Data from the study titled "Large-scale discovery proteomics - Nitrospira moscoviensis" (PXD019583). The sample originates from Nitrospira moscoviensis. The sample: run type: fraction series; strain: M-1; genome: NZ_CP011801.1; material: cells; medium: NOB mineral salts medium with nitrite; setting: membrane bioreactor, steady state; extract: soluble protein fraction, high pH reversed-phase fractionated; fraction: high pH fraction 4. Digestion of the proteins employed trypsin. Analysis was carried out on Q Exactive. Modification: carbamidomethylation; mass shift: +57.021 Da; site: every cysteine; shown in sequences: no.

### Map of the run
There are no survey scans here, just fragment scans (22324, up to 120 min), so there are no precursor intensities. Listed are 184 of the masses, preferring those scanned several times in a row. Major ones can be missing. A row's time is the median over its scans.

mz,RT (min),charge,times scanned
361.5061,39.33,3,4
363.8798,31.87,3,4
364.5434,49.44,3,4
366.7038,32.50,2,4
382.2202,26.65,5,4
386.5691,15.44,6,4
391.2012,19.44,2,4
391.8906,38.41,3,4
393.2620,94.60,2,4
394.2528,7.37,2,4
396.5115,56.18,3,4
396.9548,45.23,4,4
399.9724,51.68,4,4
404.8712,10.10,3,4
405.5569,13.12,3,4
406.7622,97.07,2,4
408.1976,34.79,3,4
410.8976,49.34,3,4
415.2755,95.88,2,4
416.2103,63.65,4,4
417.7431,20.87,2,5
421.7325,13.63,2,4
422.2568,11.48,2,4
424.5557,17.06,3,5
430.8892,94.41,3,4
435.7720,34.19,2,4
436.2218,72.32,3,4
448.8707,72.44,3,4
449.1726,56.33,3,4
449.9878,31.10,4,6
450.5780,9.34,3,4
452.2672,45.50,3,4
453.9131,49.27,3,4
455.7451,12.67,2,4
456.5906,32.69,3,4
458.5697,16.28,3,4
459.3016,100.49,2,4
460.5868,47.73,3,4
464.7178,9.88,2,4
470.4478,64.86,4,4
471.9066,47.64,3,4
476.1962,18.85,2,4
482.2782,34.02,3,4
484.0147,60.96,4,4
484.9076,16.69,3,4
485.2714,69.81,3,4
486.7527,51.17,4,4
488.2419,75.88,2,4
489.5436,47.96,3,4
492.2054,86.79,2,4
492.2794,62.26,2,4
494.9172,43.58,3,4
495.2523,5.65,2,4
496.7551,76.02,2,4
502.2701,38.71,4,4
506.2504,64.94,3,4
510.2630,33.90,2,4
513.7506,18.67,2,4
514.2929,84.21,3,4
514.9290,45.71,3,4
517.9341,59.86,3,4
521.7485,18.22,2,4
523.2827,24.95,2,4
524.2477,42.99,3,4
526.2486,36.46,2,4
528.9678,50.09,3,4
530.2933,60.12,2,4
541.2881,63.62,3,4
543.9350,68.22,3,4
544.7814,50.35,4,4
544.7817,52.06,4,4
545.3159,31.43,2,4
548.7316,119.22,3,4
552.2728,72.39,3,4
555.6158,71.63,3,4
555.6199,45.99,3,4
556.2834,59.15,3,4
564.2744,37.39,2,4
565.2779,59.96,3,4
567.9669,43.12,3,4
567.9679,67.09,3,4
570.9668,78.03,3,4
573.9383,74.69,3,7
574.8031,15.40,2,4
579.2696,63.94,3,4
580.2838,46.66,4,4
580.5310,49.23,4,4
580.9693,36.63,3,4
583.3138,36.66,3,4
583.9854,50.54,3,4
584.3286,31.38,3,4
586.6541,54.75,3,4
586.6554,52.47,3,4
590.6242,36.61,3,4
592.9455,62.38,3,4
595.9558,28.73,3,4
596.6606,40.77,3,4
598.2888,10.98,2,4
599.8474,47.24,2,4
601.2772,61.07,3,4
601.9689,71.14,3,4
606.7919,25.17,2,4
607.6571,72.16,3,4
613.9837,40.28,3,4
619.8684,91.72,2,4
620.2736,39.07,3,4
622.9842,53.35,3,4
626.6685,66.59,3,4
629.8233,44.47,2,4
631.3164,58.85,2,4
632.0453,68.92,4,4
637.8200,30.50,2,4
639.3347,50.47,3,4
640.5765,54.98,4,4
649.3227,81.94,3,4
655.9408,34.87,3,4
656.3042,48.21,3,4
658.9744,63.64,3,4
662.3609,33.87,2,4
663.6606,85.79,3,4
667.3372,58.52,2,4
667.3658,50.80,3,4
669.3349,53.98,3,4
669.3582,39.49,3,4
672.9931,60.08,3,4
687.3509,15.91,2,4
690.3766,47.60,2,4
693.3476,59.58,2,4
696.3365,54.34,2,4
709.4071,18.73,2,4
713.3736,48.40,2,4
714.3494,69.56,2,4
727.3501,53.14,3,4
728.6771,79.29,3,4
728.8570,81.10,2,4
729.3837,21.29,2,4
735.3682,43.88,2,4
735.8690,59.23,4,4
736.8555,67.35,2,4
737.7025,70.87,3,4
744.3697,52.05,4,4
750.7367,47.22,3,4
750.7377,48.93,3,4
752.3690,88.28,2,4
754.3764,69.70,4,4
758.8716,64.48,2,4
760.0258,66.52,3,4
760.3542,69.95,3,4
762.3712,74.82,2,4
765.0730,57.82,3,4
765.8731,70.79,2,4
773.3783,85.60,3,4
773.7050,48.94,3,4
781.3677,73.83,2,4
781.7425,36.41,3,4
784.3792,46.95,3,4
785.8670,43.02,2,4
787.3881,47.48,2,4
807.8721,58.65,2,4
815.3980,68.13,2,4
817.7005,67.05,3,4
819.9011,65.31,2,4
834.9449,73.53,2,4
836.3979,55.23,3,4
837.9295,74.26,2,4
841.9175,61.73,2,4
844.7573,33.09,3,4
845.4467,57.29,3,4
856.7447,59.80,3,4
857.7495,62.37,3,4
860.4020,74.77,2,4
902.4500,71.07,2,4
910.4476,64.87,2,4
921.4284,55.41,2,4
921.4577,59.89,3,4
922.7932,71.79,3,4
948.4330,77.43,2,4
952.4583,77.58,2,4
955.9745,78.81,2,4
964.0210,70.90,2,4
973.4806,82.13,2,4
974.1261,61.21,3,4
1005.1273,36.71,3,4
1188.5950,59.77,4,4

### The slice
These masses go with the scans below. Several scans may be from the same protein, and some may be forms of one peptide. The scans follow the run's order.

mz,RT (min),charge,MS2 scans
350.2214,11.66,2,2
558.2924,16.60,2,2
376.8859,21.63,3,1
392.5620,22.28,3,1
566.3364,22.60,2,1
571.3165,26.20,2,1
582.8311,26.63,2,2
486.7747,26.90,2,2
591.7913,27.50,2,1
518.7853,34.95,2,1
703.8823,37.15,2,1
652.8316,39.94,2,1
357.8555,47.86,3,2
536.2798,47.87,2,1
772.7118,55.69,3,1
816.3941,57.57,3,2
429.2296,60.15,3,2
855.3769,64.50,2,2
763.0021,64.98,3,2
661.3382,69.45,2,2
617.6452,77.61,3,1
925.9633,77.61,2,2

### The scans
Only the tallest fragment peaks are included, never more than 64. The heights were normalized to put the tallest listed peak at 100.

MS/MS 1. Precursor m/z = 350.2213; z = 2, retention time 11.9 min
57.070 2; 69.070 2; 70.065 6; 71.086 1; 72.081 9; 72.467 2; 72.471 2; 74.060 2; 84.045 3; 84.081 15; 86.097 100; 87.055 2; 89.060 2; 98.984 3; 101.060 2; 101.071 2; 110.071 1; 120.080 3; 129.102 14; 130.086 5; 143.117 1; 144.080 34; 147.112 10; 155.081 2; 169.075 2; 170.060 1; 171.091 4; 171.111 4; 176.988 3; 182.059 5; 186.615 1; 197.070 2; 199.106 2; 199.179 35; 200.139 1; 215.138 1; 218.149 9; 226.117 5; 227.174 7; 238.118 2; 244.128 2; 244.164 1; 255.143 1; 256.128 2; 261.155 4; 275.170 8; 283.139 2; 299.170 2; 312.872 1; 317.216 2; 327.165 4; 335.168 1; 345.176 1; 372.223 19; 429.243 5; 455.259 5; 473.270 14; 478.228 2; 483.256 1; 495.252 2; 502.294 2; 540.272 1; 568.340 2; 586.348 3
Call: LITPGAK
How sure: confident
Marked peaks: 70.065: immonium P; 74.060: immonium T; 84.081: immonium K-NH3; 86.097: immonium L/I; 129.102: y1-H2O; 130.086: y1-NH3; 147.112: y1; 155.081: PG internal; 171.111: TP-CO internal; 186.615: y4++; 199.106: TP internal; 199.179: a2; 200.139: y2-H2O; 215.138: IT internal; 218.149: y2; 226.117: PGA internal; 227.174: b2; 238.118: TPG-H2O internal; 256.128: TPG internal; 275.170: y3; 327.165: TPGA internal; 372.223: y4; 455.259: y5-H2O; 473.270: y5; 568.340: y6-H2O; 586.348: y6

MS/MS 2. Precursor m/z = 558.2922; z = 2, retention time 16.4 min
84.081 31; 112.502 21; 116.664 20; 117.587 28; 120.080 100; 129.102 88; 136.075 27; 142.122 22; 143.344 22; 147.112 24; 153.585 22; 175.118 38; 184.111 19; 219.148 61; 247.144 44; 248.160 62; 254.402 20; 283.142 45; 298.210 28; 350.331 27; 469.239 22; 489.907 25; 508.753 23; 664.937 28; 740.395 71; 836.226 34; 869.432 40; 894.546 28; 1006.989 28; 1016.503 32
Call: VFEPFFTTK
How sure: fairly confident
Marked peaks: 84.081: immonium K-NH3; 120.080: immonium F; 129.102: y1-H2O; 147.112: y1; 219.148: a2; 247.144: b2; 248.160: y2; 508.753: y8++; 740.395: y6; 869.432: y7; 1016.503: y8

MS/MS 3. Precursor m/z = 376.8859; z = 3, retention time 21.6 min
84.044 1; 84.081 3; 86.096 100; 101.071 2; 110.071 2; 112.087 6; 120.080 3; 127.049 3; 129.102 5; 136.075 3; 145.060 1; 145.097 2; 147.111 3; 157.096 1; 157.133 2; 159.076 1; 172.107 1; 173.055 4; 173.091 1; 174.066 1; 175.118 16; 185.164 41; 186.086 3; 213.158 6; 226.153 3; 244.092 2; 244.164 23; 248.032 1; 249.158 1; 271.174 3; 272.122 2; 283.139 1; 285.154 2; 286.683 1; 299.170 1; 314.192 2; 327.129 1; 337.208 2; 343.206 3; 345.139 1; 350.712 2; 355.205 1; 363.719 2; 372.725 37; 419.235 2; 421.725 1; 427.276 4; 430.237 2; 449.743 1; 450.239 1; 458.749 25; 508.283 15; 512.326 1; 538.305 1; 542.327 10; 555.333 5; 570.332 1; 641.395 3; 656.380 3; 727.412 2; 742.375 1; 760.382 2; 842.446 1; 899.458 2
Call: IVGDATQLRR
How sure: confident
Marked peaks: 84.044: immonium Q-NH3; 86.096: immonium L/I; 101.071: immonium Q; 112.087: immonium R-NH3; 129.102: VG-CO internal; 145.060: GD-CO internal; 145.097: AT-CO internal; 157.096: VG internal; 173.055: GD internal; 173.091: AT internal; 175.118: y1; 185.164: a2; 213.158: b2; 244.092: GDA internal; 272.122: VGD internal; 286.683: y4++; 314.192: y2-NH3; 337.208: y5++; 345.139: GDAT internal; 363.719: y6-H2O++; 372.725: y6++; 421.725: y7-NH3++; 427.276: y3-NH3; 430.237: y7++; 449.743: y8-H2O++; 450.239: y8-NH3++; 458.749: y8++; 508.283: y9++; 555.333: y4-NH3; 656.380: y5-NH3; 727.412: y6-NH3; 842.446: y7-NH3; 899.458: y8-NH3

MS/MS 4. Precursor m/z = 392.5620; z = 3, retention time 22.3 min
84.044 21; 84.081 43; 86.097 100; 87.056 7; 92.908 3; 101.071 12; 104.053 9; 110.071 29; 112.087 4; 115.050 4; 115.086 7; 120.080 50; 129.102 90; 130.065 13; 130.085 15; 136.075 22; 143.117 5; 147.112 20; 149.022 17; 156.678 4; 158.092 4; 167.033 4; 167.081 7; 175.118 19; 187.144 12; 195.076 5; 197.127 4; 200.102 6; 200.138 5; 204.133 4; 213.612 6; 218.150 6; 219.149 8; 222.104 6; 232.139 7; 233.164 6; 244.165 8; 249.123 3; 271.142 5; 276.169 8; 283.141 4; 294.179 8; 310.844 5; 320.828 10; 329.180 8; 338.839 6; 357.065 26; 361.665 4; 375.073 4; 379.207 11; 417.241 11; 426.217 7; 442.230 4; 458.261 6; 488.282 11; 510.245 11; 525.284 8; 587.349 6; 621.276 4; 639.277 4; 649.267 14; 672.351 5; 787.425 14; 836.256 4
Call: IFKAEVAAQAK
How sure: confident
Marked peaks: 84.044: immonium E-H2O; 84.081: immonium K-NH3; 86.097: immonium L/I; 101.071: immonium Q; 120.080: immonium F; 129.102: y1-H2O; 130.085: y1-NH3; 147.112: y1; 200.138: y2-H2O; 218.150: y2; 233.164: a2; 271.142: AAQ internal; 294.179: y6++; 329.180: y3-NH3; 417.241: y4; 458.261: y9++; 488.282: y5; 587.349: y6; 787.425: y8

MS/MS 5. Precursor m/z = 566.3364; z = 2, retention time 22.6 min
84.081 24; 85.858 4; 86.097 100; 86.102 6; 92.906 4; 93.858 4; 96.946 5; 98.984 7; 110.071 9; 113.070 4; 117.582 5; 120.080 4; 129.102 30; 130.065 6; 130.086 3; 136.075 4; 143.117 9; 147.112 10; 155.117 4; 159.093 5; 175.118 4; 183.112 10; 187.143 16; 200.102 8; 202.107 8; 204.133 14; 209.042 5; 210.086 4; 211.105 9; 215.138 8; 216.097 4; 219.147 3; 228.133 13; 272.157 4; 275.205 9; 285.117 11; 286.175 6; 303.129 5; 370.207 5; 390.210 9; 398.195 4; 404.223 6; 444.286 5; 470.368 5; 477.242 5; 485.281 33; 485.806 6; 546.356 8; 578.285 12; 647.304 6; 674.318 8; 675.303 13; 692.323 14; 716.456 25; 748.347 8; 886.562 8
Call: SGTGLGLATVKK
How sure: confident
Marked peaks: 84.081: immonium K-NH3; 86.097: immonium L/I; 129.102: y1-H2O; 130.086: y1-NH3; 147.112: y1; 216.097: GTG internal; 228.133: GLG internal; 272.157: TGL internal; 275.205: y2; 285.117: b4-H2O; 286.175: LAT internal; 303.129: b4; 398.195: b5-H2O; 546.356: y5; 716.456: y7; 886.562: y9

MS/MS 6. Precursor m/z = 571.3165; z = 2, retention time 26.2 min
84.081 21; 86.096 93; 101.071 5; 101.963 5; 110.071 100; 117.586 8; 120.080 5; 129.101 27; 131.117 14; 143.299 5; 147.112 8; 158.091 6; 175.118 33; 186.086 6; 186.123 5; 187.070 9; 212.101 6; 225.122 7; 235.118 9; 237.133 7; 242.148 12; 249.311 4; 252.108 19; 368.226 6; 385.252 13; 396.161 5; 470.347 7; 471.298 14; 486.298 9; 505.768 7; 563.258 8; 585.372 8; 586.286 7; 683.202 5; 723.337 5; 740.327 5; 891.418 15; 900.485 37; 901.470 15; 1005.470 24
Call: IQGSGNVTPLR
How sure: confident
Marked peaks: 86.096: immonium L/I; 101.071: immonium Q; 158.091: y1-NH3; 175.118: y1; 225.122: b2-NH3; 242.148: b2; 368.226: y3-NH3; 385.252: y3; 486.298: y4; 505.768: y10-H2O++; 585.372: y5; 900.485: y9

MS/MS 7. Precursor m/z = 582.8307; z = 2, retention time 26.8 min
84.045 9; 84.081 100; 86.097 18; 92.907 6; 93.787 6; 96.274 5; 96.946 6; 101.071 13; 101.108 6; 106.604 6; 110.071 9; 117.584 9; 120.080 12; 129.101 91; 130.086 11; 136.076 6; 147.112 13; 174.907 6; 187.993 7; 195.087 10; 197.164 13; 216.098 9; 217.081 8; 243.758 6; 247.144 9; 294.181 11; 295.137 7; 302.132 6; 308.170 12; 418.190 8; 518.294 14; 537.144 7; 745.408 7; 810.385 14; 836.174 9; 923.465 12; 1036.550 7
Call: KLITNTAEFK
How sure: confident
Marked peaks: 86.097: immonium L/I; 101.108: a1; 120.080: immonium F; 129.101: y1-H2O; 130.086: y1-NH3; 147.112: y1; 294.181: y2; 302.132: TAE internal; 810.385: y7; 923.465: y8; 1036.550: y9

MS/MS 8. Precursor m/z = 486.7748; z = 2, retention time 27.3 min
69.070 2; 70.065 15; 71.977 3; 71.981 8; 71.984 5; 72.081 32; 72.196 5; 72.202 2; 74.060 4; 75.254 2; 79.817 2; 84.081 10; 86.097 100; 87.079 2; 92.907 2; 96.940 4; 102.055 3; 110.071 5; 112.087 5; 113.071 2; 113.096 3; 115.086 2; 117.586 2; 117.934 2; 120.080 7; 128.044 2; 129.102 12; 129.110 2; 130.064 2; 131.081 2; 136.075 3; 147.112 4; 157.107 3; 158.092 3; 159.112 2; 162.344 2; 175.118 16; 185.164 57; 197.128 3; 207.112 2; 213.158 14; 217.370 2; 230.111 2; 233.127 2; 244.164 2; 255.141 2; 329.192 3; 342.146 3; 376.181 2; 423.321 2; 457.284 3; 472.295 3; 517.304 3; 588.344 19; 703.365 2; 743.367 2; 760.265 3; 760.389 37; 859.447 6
Call: IVGDATQLR
How sure: confident
Marked peaks: 72.081: immonium V; 74.060: immonium T; 86.097: immonium L/I; 112.087: immonium R-NH3; 157.107: y1-H2O; 158.092: y1-NH3; 175.118: y1; 185.164: a2; 213.158: b2; 230.111: TQ internal; 517.304: y4; 588.344: y5; 703.365: y6; 743.367: y7-NH3; 760.389: y7; 859.447: y8

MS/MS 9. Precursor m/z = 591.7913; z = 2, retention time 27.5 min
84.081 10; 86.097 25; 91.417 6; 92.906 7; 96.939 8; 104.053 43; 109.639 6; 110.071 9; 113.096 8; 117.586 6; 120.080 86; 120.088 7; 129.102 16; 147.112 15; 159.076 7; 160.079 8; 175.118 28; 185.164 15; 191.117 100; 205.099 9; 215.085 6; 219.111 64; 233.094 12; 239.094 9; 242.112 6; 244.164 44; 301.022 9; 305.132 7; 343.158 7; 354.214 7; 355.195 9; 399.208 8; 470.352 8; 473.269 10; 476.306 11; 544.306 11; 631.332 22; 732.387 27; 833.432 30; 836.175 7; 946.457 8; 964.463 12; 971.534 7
Call: AFMTTSATQPK
How sure: confident
Marked peaks: 84.081: immonium K-NH3; 104.053: immonium M; 120.080: immonium F; 129.102: y1-H2O; 147.112: y1; 159.076: SA internal; 191.117: a2; 205.099: MT-CO internal; 215.085: MT-H2O internal; 219.111: b2; 233.094: MT internal; 244.164: y2; 354.214: y3-H2O; 355.195: y3-NH3; 473.269: y4; 544.306: y5; 631.332: y6; 732.387: y7; 833.432: y8; 946.457: y9-H2O; 964.463: y9

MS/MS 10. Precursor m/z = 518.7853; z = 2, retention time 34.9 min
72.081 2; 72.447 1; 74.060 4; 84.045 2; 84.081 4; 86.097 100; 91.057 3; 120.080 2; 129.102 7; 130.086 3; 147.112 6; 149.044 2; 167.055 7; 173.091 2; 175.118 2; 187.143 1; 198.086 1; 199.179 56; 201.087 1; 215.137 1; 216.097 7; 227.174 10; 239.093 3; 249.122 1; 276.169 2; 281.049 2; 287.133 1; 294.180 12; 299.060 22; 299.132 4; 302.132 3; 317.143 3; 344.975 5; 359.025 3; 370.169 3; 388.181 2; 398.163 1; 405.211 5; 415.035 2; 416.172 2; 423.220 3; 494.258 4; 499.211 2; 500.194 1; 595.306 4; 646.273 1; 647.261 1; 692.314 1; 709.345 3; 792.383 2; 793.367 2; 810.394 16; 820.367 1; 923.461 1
Relative to scan 7, this peptide measures about 128.09 Da lighter. The peaks in common include that scan's y1, y2 and y7.
Call: LITNTAEFK
How sure: confident
Marked peaks: 74.060: immonium T; 84.045: immonium E-H2O; 84.081: immonium K-NH3; 86.097: immonium L/I; 120.080: immonium F; 129.102: y1-H2O; 130.086: y1-NH3; 147.112: y1; 173.091: TA internal; 187.143: IT-CO internal; 198.086: TN-H2O internal; 199.179: a2; 201.087: AE internal; 215.137: IT internal; 216.097: TN internal; 227.174: b2; 276.169: y2-H2O; 287.133: NTA internal; 294.180: y2; 299.132: TNT-H2O internal; 302.132: TAE internal; 317.143: TNT internal; 388.181: TNTA internal; 405.211: y3-H2O; 416.172: NTAE internal; 423.220: y3; 494.258: y4; 595.306: y5; 692.314: y6-NH3; 709.345: y6; 792.383: y7-H2O; 793.367: y7-NH3; 810.394: y7

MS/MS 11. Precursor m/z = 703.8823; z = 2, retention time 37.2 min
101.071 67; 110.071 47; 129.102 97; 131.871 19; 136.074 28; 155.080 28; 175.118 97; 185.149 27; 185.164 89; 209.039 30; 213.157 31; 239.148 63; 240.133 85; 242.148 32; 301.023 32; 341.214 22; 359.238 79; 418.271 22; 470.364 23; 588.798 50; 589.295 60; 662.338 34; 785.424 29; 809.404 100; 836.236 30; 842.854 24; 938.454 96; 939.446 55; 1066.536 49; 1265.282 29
Call: VIQKEFSTDLAR
How sure: confident
Marked peaks: 101.071: immonium Q; 175.118: y1; 185.164: a2; 213.157: b2; 242.148: IQ internal; 341.214: b3; 359.238: y3; 588.798: y10-H2O++; 589.295: y10-NH3++; 662.338: y6; 809.404: y7; 938.454: y8; 1066.536: y9

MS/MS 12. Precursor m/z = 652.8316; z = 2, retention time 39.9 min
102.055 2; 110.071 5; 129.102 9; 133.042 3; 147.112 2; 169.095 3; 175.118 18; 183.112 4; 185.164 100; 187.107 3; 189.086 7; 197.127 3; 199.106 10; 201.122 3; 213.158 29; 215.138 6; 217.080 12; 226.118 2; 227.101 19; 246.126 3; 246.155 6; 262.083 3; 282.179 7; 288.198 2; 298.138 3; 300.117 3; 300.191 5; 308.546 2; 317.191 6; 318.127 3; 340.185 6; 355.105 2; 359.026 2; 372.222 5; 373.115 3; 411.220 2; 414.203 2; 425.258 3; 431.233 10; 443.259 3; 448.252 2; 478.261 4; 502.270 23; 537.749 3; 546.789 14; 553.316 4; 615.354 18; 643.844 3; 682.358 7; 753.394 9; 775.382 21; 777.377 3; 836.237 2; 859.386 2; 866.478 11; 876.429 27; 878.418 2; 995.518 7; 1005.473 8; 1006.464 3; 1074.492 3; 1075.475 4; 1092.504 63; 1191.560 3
Call: LVSETCLANAAR
How sure: confident
Marked peaks: 102.055: immonium E; 133.042: immonium C(cam); 169.095: VS-H2O internal; 175.118: y1; 185.164: a2; 187.107: VS internal; 189.086: SE-CO internal; 213.158: b2; 217.080: SE internal; 246.155: y2; 262.083: TC internal; 282.179: b3-H2O; 300.117: SET-H2O internal; 300.191: b3; 317.191: y3; 318.127: SET internal; 411.220: b4-H2O; 414.203: y4-NH3; 431.233: y4; 502.270: y5; 537.749: y10-H2O++; 615.354: y6; 775.382: y7; 876.429: y8; 1005.473: y9; 1074.492: y10-H2O; 1075.475: y10-NH3; 1092.504: y10
Probably co-isolated: IVPELAEQHIR, charge 2, m/z 652.87; its peaks: 425.258: y3; 553.316: y4; 682.358: y5; 753.394: y6; 866.478: y7; 995.518: y8

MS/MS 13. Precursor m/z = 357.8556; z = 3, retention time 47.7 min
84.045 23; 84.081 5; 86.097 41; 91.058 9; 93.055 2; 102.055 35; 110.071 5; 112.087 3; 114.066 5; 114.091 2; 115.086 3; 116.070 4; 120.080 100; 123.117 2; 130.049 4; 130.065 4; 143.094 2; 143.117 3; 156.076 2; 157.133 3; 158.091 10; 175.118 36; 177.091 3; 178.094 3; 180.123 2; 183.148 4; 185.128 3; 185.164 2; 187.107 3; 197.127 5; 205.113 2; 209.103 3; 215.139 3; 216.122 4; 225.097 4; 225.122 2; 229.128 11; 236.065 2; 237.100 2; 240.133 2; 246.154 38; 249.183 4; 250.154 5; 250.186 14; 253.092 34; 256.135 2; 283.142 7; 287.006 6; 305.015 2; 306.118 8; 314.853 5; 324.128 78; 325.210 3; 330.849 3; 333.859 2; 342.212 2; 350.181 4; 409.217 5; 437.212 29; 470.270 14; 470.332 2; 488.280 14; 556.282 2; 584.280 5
Call: DHALFELAR
How sure: confident
Marked peaks: 84.045: immonium E-H2O; 86.097: immonium L/I; 102.055: immonium E; 110.071: immonium H; 112.087: immonium R-NH3; 120.080: immonium F; 157.133: AL-CO internal; 158.091: y1-NH3; 175.118: y1; 180.123: y3++; 185.128: AL internal; 209.103: HA internal; 225.097: a2; 229.128: y2-NH3; 246.154: y2; 253.092: b2; 306.118: b3-H2O; 324.128: b3; 342.212: y3-NH3; 409.217: a4; 437.212: b4; 470.270: y4-H2O; 488.280: y4; 556.282: a5; 584.280: b5

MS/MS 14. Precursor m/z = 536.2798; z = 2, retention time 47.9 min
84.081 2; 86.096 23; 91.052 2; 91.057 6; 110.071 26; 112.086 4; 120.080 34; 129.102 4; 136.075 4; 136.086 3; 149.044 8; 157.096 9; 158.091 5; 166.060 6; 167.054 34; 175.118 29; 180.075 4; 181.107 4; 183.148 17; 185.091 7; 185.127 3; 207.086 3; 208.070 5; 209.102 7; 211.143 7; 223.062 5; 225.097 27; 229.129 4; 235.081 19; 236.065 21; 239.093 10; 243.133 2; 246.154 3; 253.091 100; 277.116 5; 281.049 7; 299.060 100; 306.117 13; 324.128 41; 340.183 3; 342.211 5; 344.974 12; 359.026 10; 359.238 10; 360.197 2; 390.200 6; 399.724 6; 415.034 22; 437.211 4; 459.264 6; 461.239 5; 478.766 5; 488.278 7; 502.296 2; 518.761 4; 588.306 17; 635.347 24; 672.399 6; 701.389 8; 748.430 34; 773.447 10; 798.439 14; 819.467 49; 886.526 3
Same neutral mass as scan 13, in a different charge state and at about the same time. Recurring here: that scan's b2, b3, b4, y1, y2 and y4.
Call: DHALFELAR
How sure: confident
Marked peaks: 86.096: immonium L/I; 110.071: immonium H; 112.086: immonium R-NH3; 120.080: immonium F; 158.091: y1-NH3; 175.118: y1; 181.107: HA-CO internal; 185.127: AL internal; 209.102: HA internal; 225.097: a2; 229.129: y2-NH3; 235.081: b2-H2O; 243.133: EL internal; 246.154: y2; 253.091: b2; 277.116: FE internal; 306.117: b3-H2O; 324.128: b3; 342.211: y3-NH3; 359.238: y3; 390.200: LFE internal; 437.211: b4; 461.239: ALFE internal; 478.766: y8++; 488.278: y4; 635.347: y5; 748.430: y6; 819.467: y7
Probably co-isolated: SPLTGIVVER, charge 2, m/z 535.81; its peaks: 185.091: b2; 502.296: y4; 672.399: y6; 773.447: y7; 886.526: y8

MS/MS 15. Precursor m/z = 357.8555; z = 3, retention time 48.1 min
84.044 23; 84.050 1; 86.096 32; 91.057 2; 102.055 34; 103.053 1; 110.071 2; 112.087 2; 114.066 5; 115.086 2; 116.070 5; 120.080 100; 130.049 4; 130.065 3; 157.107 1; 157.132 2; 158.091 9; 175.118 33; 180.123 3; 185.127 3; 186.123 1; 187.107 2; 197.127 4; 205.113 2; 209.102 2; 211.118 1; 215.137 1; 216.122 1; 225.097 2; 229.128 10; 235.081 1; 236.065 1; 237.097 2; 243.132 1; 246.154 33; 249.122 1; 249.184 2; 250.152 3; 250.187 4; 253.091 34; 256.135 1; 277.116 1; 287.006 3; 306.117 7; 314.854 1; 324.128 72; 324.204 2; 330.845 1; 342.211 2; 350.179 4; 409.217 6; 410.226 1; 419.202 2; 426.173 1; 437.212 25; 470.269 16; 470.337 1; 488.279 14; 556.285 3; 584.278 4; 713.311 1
The same precursor as scan 13 and at about the same time. Shared peaks include scan 13's b2, b3, b4, b5, y1, y2, y3++ and y4.
Call: DHALFELAR
How sure: confident
Marked peaks: 84.044: immonium E-H2O; 86.096: immonium L/I; 102.055: immonium E; 110.071: immonium H; 112.087: immonium R-NH3; 120.080: immonium F; 157.107: y1-H2O; 157.132: AL-CO internal; 158.091: y1-NH3; 175.118: y1; 180.123: y3++; 185.127: AL internal; 209.102: HA internal; 215.137: EL-CO internal; 225.097: a2; 229.128: y2-NH3; 235.081: b2-H2O; 243.132: EL internal; 246.154: y2; 249.122: FE-CO internal; 253.091: b2; 277.116: FE internal; 306.117: b3-H2O; 324.128: b3; 342.211: y3-NH3; 409.217: a4; 419.202: b4-H2O; 437.212: b4; 470.269: y4-H2O; 488.279: y4; 556.285: a5; 584.278: b5

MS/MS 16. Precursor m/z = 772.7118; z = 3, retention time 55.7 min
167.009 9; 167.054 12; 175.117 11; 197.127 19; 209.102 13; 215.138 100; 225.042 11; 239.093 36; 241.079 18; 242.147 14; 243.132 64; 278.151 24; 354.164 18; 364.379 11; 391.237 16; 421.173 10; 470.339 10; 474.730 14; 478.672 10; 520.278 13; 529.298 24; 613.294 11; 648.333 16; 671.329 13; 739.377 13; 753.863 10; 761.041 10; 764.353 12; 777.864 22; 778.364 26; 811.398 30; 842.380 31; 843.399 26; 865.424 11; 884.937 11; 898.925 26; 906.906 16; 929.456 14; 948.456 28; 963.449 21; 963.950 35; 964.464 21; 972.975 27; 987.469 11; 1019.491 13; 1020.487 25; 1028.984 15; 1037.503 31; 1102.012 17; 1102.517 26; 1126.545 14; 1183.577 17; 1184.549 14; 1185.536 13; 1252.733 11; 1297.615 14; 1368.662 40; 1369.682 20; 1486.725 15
Call: LEESQSRPEGALAHYQELMK
How sure: confident
Marked peaks: 209.102: AH internal; 215.138: a2; 242.147: GAL internal; 243.132: b2; 278.151: y2; 354.164: b3-H2O; 391.237: y3; 474.730: y7++; 520.278: y4; 648.333: y5; 811.398: y6; 865.424: y15++; 898.925: b16++; 929.456: y16++; 948.456: y7; 963.449: b17++; 963.950: b17++ isotope; 964.464: y17-NH3++; 972.975: y17++; 1019.491: y8; 1028.984: y18-NH3++; 1037.503: y18++; 1102.012: y19++; 1102.517: y19++ isotope; 1184.549: b11; 1297.615: b12; 1368.662: b13; 1486.725: y13

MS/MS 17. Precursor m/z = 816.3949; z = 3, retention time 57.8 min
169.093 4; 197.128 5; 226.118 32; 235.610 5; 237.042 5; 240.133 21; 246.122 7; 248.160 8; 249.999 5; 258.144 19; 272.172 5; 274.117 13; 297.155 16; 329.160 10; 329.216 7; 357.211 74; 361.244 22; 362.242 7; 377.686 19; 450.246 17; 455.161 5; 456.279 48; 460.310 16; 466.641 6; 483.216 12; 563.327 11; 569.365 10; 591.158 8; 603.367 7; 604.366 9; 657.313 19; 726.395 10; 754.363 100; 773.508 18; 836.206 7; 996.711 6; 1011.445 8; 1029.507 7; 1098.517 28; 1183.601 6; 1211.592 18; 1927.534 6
Call: AVAAHIYGEADLPQAADPPAGCPR
How sure: fairly confident
Marked peaks: 226.118: PAG internal; 272.172: y2; 297.155: PQA internal; 329.160: y6++; 377.686: y7++; 450.246: b5; 483.216: PQAAD internal; 563.327: b6; 657.313: y6; 726.395: b7; 754.363: y7; 1098.517: b11; 1183.601: a12; 1211.592: b12

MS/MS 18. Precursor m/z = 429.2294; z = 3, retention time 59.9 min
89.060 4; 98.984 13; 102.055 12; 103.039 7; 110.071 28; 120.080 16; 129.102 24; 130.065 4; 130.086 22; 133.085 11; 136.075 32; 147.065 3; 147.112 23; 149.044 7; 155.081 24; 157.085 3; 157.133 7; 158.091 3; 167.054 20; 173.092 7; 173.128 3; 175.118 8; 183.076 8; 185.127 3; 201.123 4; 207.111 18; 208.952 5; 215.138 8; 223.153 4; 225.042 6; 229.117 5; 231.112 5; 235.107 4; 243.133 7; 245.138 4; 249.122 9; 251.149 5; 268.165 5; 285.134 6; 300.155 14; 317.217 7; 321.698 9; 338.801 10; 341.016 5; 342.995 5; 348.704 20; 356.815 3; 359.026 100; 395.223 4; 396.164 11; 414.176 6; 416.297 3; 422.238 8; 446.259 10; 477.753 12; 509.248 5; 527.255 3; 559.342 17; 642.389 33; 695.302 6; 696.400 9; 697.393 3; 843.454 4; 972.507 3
Call: EAIEFHLEGLK
How sure: confident
Marked peaks: 102.055: a1; 110.071: immonium H; 120.080: immonium F; 129.102: y1-H2O; 130.086: y1-NH3; 147.112: y1; 173.092: a2; 183.076: b2-H2O; 300.155: LEG internal; 317.217: y3; 348.704: y6++; 396.164: EFH-H2O internal; 414.176: EFH internal; 422.238: y7++; 446.259: y4; 477.753: y8-H2O++; 527.255: IEFH internal; 559.342: y5; 696.400: y6; 972.507: y8

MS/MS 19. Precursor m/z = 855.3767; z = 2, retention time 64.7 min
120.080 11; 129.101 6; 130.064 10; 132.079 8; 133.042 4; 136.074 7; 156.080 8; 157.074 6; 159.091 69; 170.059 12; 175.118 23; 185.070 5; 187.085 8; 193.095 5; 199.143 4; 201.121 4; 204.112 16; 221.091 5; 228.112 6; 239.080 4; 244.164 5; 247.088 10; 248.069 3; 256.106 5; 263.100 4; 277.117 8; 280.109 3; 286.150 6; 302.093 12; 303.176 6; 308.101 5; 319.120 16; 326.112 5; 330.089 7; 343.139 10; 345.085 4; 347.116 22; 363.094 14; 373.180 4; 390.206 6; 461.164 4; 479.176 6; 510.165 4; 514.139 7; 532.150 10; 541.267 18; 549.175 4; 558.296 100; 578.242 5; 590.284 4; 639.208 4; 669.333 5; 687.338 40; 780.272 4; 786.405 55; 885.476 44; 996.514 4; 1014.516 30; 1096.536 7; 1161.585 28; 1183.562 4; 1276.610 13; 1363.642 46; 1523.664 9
Call: WCSDFEVVEPASQR
How sure: confident
Marked peaks: 120.080: immonium F; 133.042: immonium C(cam); 159.091: immonium W; 175.118: y1; 199.143: VV internal; 248.069: CS internal; 263.100: DF internal; 277.117: FE internal; 286.150: y2-NH3; 303.176: y2; 319.120: a2; 345.085: CSD-H2O internal; 347.116: b2; 363.094: CSD internal; 373.180: y3-NH3; 390.206: y3; 479.176: SDFE internal; 510.165: CSDF internal; 541.267: y5-NH3; 549.175: b4; 558.296: y5; 669.333: y6-H2O; 687.338: y6; 786.405: y7; 885.476: y8; 996.514: y9-H2O; 1014.516: y9; 1161.585: y10; 1276.610: y11; 1363.642: y12; 1523.664: y13

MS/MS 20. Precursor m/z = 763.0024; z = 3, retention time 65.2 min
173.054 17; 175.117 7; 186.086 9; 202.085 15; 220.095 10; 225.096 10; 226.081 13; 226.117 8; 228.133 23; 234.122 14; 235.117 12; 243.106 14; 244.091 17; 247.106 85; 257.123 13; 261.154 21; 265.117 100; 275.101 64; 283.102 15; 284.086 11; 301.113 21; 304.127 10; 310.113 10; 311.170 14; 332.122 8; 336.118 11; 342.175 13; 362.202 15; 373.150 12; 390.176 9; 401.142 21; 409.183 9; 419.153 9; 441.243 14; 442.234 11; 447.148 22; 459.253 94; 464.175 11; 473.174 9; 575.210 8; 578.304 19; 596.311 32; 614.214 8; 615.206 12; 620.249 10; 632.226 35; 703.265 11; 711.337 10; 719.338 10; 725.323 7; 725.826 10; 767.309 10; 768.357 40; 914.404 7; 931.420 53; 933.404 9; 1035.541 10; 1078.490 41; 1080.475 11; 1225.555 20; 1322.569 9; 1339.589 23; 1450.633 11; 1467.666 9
Call: EYGDQGAVQNFFYGDHPTNK
How sure: confident
Marked peaks: 173.054: GD internal; 186.086: QG internal; 228.133: VQ internal; 235.117: HP internal; 243.106: QN internal; 244.091: DQ internal; 257.123: QGA internal; 261.154: y2; 265.117: a2; 275.101: b2-H2O; 301.113: GDQ internal; 310.113: GDH internal; 332.122: b3-H2O; 336.118: YGD internal; 342.175: VQN internal; 362.202: y3; 390.176: QNF internal; 409.183: NFF internal; 441.243: y4-H2O; 447.148: b4-H2O; 459.253: y4; 464.175: YGDQ internal; 473.174: YGDH internal; 575.210: b5-H2O; 578.304: y5-H2O; 596.311: y5; 632.226: b6-H2O; 703.265: b7-H2O; 711.337: y6; 725.323: y12-H2O++; 725.826: y12-H2O++ isotope; 768.357: y7; 931.420: y8; 1078.490: y9; 1225.555: y10; 1322.569: y11-NH3; 1339.589: y11; 1450.633: y12-NH3; 1467.666: y12

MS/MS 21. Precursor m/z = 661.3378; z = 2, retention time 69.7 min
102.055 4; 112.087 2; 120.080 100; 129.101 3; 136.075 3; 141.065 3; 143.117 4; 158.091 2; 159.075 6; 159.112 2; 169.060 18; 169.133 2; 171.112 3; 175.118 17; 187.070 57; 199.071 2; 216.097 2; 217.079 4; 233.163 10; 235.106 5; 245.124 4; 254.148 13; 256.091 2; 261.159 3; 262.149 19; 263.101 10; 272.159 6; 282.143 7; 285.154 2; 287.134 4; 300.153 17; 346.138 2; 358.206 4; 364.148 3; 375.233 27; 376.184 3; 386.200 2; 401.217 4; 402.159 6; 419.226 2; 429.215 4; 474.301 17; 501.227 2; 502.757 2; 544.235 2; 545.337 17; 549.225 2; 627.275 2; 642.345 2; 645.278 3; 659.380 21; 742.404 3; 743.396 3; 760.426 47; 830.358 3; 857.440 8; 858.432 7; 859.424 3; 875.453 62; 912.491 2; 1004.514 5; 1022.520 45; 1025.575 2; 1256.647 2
Call: EGLFDTNAVLSR
How sure: confident
Marked peaks: 102.055: a1; 112.087: immonium R-NH3; 120.080: immonium F; 143.117: GL-CO internal; 158.091: y1-NH3; 159.075: a2; 169.060: b2-H2O; 171.112: GL internal; 175.118: y1; 187.070: b2; 199.071: DT-H2O internal; 216.097: TN internal; 217.079: DT internal; 233.163: LF-CO internal; 235.106: FD-CO internal; 245.124: y2-NH3; 261.159: LF internal; 262.149: y2; 263.101: FD internal; 272.159: a3; 282.143: b3-H2O; 285.154: NAV internal; 287.134: TNA internal; 300.153: b3; 346.138: FDT-H2O internal; 358.206: y3-NH3; 364.148: FDT internal; 375.233: y3; 376.184: LFD internal; 386.200: TNAV internal; 402.159: DTNA internal; 429.215: b4-H2O; 474.301: y4; 502.757: y9-H2O++; 544.235: b5-H2O; 545.337: y5; 645.278: b6-H2O; 659.380: y6; 743.396: y7-NH3; 760.426: y7; 830.358: b8-H2O; 857.440: y8-H2O; 858.432: y8-NH3; 875.453: y8; 1004.514: y9-H2O; 1022.520: y9

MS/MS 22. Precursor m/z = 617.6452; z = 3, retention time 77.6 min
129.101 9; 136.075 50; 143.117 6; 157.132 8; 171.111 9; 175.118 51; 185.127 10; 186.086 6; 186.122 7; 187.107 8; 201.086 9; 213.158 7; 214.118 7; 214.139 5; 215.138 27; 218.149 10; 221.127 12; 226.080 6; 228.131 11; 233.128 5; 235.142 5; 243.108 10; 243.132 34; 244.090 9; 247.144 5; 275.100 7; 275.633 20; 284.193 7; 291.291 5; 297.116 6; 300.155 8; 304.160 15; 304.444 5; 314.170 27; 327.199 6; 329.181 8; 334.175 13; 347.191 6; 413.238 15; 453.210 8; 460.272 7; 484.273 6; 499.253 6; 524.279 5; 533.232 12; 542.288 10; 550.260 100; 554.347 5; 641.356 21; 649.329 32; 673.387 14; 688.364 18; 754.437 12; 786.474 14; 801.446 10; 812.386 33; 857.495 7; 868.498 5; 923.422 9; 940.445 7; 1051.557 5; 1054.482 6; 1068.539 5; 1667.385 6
Call: IEAVLAEANQYVPYDR
How sure: confident
Marked peaks: 136.075: immonium Y; 143.117: AV-CO internal; 157.132: LA-CO internal; 171.111: AV internal; 175.118: y1; 185.127: LA internal; 186.086: AN internal; 201.086: EA internal; 213.158: VL internal; 215.138: a2; 243.108: NQ internal; 243.132: b2; 275.633: y4++; 284.193: AVL internal; 300.155: EAV internal; 314.170: b3; 413.238: b4; 453.210: y3; 533.232: y4-NH3; 550.260: y4; 649.329: y5; 812.386: y6; 923.422: y7-NH3; 940.445: y7; 1054.482: y8

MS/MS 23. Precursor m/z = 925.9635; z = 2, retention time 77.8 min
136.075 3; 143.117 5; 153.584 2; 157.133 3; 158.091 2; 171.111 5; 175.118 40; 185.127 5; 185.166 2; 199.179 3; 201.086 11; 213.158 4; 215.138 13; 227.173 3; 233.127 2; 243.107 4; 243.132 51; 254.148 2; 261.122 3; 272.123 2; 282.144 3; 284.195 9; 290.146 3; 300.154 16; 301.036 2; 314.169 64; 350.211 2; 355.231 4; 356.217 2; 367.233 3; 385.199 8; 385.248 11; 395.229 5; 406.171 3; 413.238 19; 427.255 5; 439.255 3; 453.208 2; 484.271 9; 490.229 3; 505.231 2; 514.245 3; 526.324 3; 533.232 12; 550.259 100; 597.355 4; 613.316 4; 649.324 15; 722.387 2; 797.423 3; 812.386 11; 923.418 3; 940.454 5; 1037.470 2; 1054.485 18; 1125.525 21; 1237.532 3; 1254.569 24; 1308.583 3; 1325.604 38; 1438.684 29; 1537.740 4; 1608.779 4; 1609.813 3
Same neutral mass as scan 22, in a different charge state and at about the same time. The peaks in common include scan 22's b4, y1, y3, y4, y5, y6, y7 and y8.
Call: IEAVLAEANQYVPYDR
How sure: confident
Marked peaks: 136.075: immonium Y; 143.117: AV-CO internal; 157.133: LA-CO internal; 158.091: y1-NH3; 171.111: AV internal; 175.118: y1; 185.127: LA internal; 185.166: VL-CO internal; 201.086: EA internal; 213.158: VL internal; 215.138: a2; 233.127: PY-CO internal; 243.107: NQ internal; 243.132: b2; 261.122: PY internal; 272.123: AEA internal; 282.144: EAV-H2O internal; 284.195: AVL internal; 290.146: y2; 300.154: EAV internal; 314.169: b3; 355.231: AVLA internal; 395.229: b4-H2O; 406.171: NQY internal; 413.238: b4; 453.208: y3; 526.324: b5; 533.232: y4-NH3; 550.259: y4; 597.355: b6; 649.324: y5; 797.423: b8; 812.386: y6; 923.418: y7-NH3; 940.454: y7; 1037.470: y8-NH3; 1054.485: y8; 1125.525: y9; 1237.532: y10-NH3; 1254.569: y10; 1308.583: y11-NH3; 1325.604: y11; 1438.684: y12; 1537.740: y13; 1608.779: y14

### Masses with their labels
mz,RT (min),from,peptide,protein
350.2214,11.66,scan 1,LITPGAK,histidine kinase (A0A0K2G7U8)
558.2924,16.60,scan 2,VFEPFFTTK,histidine kinase (A0A0K2G7U8)
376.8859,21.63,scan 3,IVGDATQLRR,Cyclophilin TM1367-like domain-containing protein (A0A0K2GAA9)
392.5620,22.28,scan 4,IFKAEVAAQAK,Lipoprotein LPP20-like domain-containing protein (A0A0K2GFE9)
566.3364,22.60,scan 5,SGTGLGLATVKK,histidine kinase (A0A0K2G7U8)
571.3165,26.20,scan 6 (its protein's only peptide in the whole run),IQGSGNVTPLR,pilT (rests on one peptide)
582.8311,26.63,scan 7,KLITNTAEFK,Peptidase M48 domain-containing protein (A0A0K2G986)
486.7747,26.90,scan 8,IVGDATQLR,Cyclophilin TM1367-like domain-containing protein (A0A0K2GAA9)
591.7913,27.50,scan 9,AFMTTSATQPK,histidine kinase (A0A0K2G7U8)
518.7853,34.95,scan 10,LITNTAEFK,Peptidase M48 domain-containing protein (A0A0K2G986)
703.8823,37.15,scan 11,VIQKEFSTDLAR,Lipoprotein LPP20-like domain-containing protein (A0A0K2GFE9)
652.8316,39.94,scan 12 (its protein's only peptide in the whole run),LVSETCLANAAR,rnc (rests on one peptide)
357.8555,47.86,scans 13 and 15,DHALFELAR,Uncharacterized protein (A0A0K2GGT6)
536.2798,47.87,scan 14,DHALFELAR,Uncharacterized protein (A0A0K2GGT6)
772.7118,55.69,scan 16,LEESQSRPEGALAHYQELMK,Uncharacterized protein (A0A0K2GGT6)
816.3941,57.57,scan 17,AVAAHIYGEADLPQAADPPAGCPR,Lipoprotein LPP20-like domain-containing protein (A0A0K2GFE9)
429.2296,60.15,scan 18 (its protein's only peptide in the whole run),EAIEFHLEGLK,HicB-like antitoxin of toxin-antitoxin system domain-containing protein (A0A0K2GIF7) (rests on one peptide)
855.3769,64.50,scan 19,WCSDFEVVEPASQR,Lipoprotein LPP20-like domain-containing protein (A0A0K2GFE9)
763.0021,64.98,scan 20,EYGDQGAVQNFFYGDHPTNK,Peptidase M48 domain-containing protein (A0A0K2G986)
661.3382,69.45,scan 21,EGLFDTNAVLSR,histidine kinase (A0A0K2G7U8)
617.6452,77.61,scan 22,IEAVLAEANQYVPYDR,histidine kinase (A0A0K2G7U8)
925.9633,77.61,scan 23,IEAVLAEANQYVPYDR,histidine kinase (A0A0K2G7U8)

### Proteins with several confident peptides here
- Scans 1, 2, 5, 9, 21, 22 and 23: 6 peptides of histidine kinase (NITMOv2_0569, A0A0K2G7U8). These scans cover residues 20-30, 110-116, 165-176, 209-224, 559-567 and 569-580 of its 627 residues.
- Scans 3 and 8: 2 peptides of Cyclophilin TM1367-like domain-containing protein (NITMOv2_1453, A0A0K2GAA9). These scans cover residues 111-120 of its 132 residues.
- Scans 4, 11, 17 and 19: 4 peptides of Lipoprotein LPP20-like domain-containing protein (NITMOv2_3175, A0A0K2GFE9). These scans cover residues 72-82, 293-306 and 332-367 of its 376 residues.
- Scans 7, 10 and 20: 3 peptides of Peptidase M48 domain-containing protein (NITMOv2_1069, A0A0K2G986). These scans cover residues 246-265 and 287-296 of its 420 residues.
- Scans 13, 14, 15 and 16: 2 peptides of Uncharacterized protein (NITMOv2_3779, A0A0K2GGT6). These scans cover residues 186-214 of its 256 residues.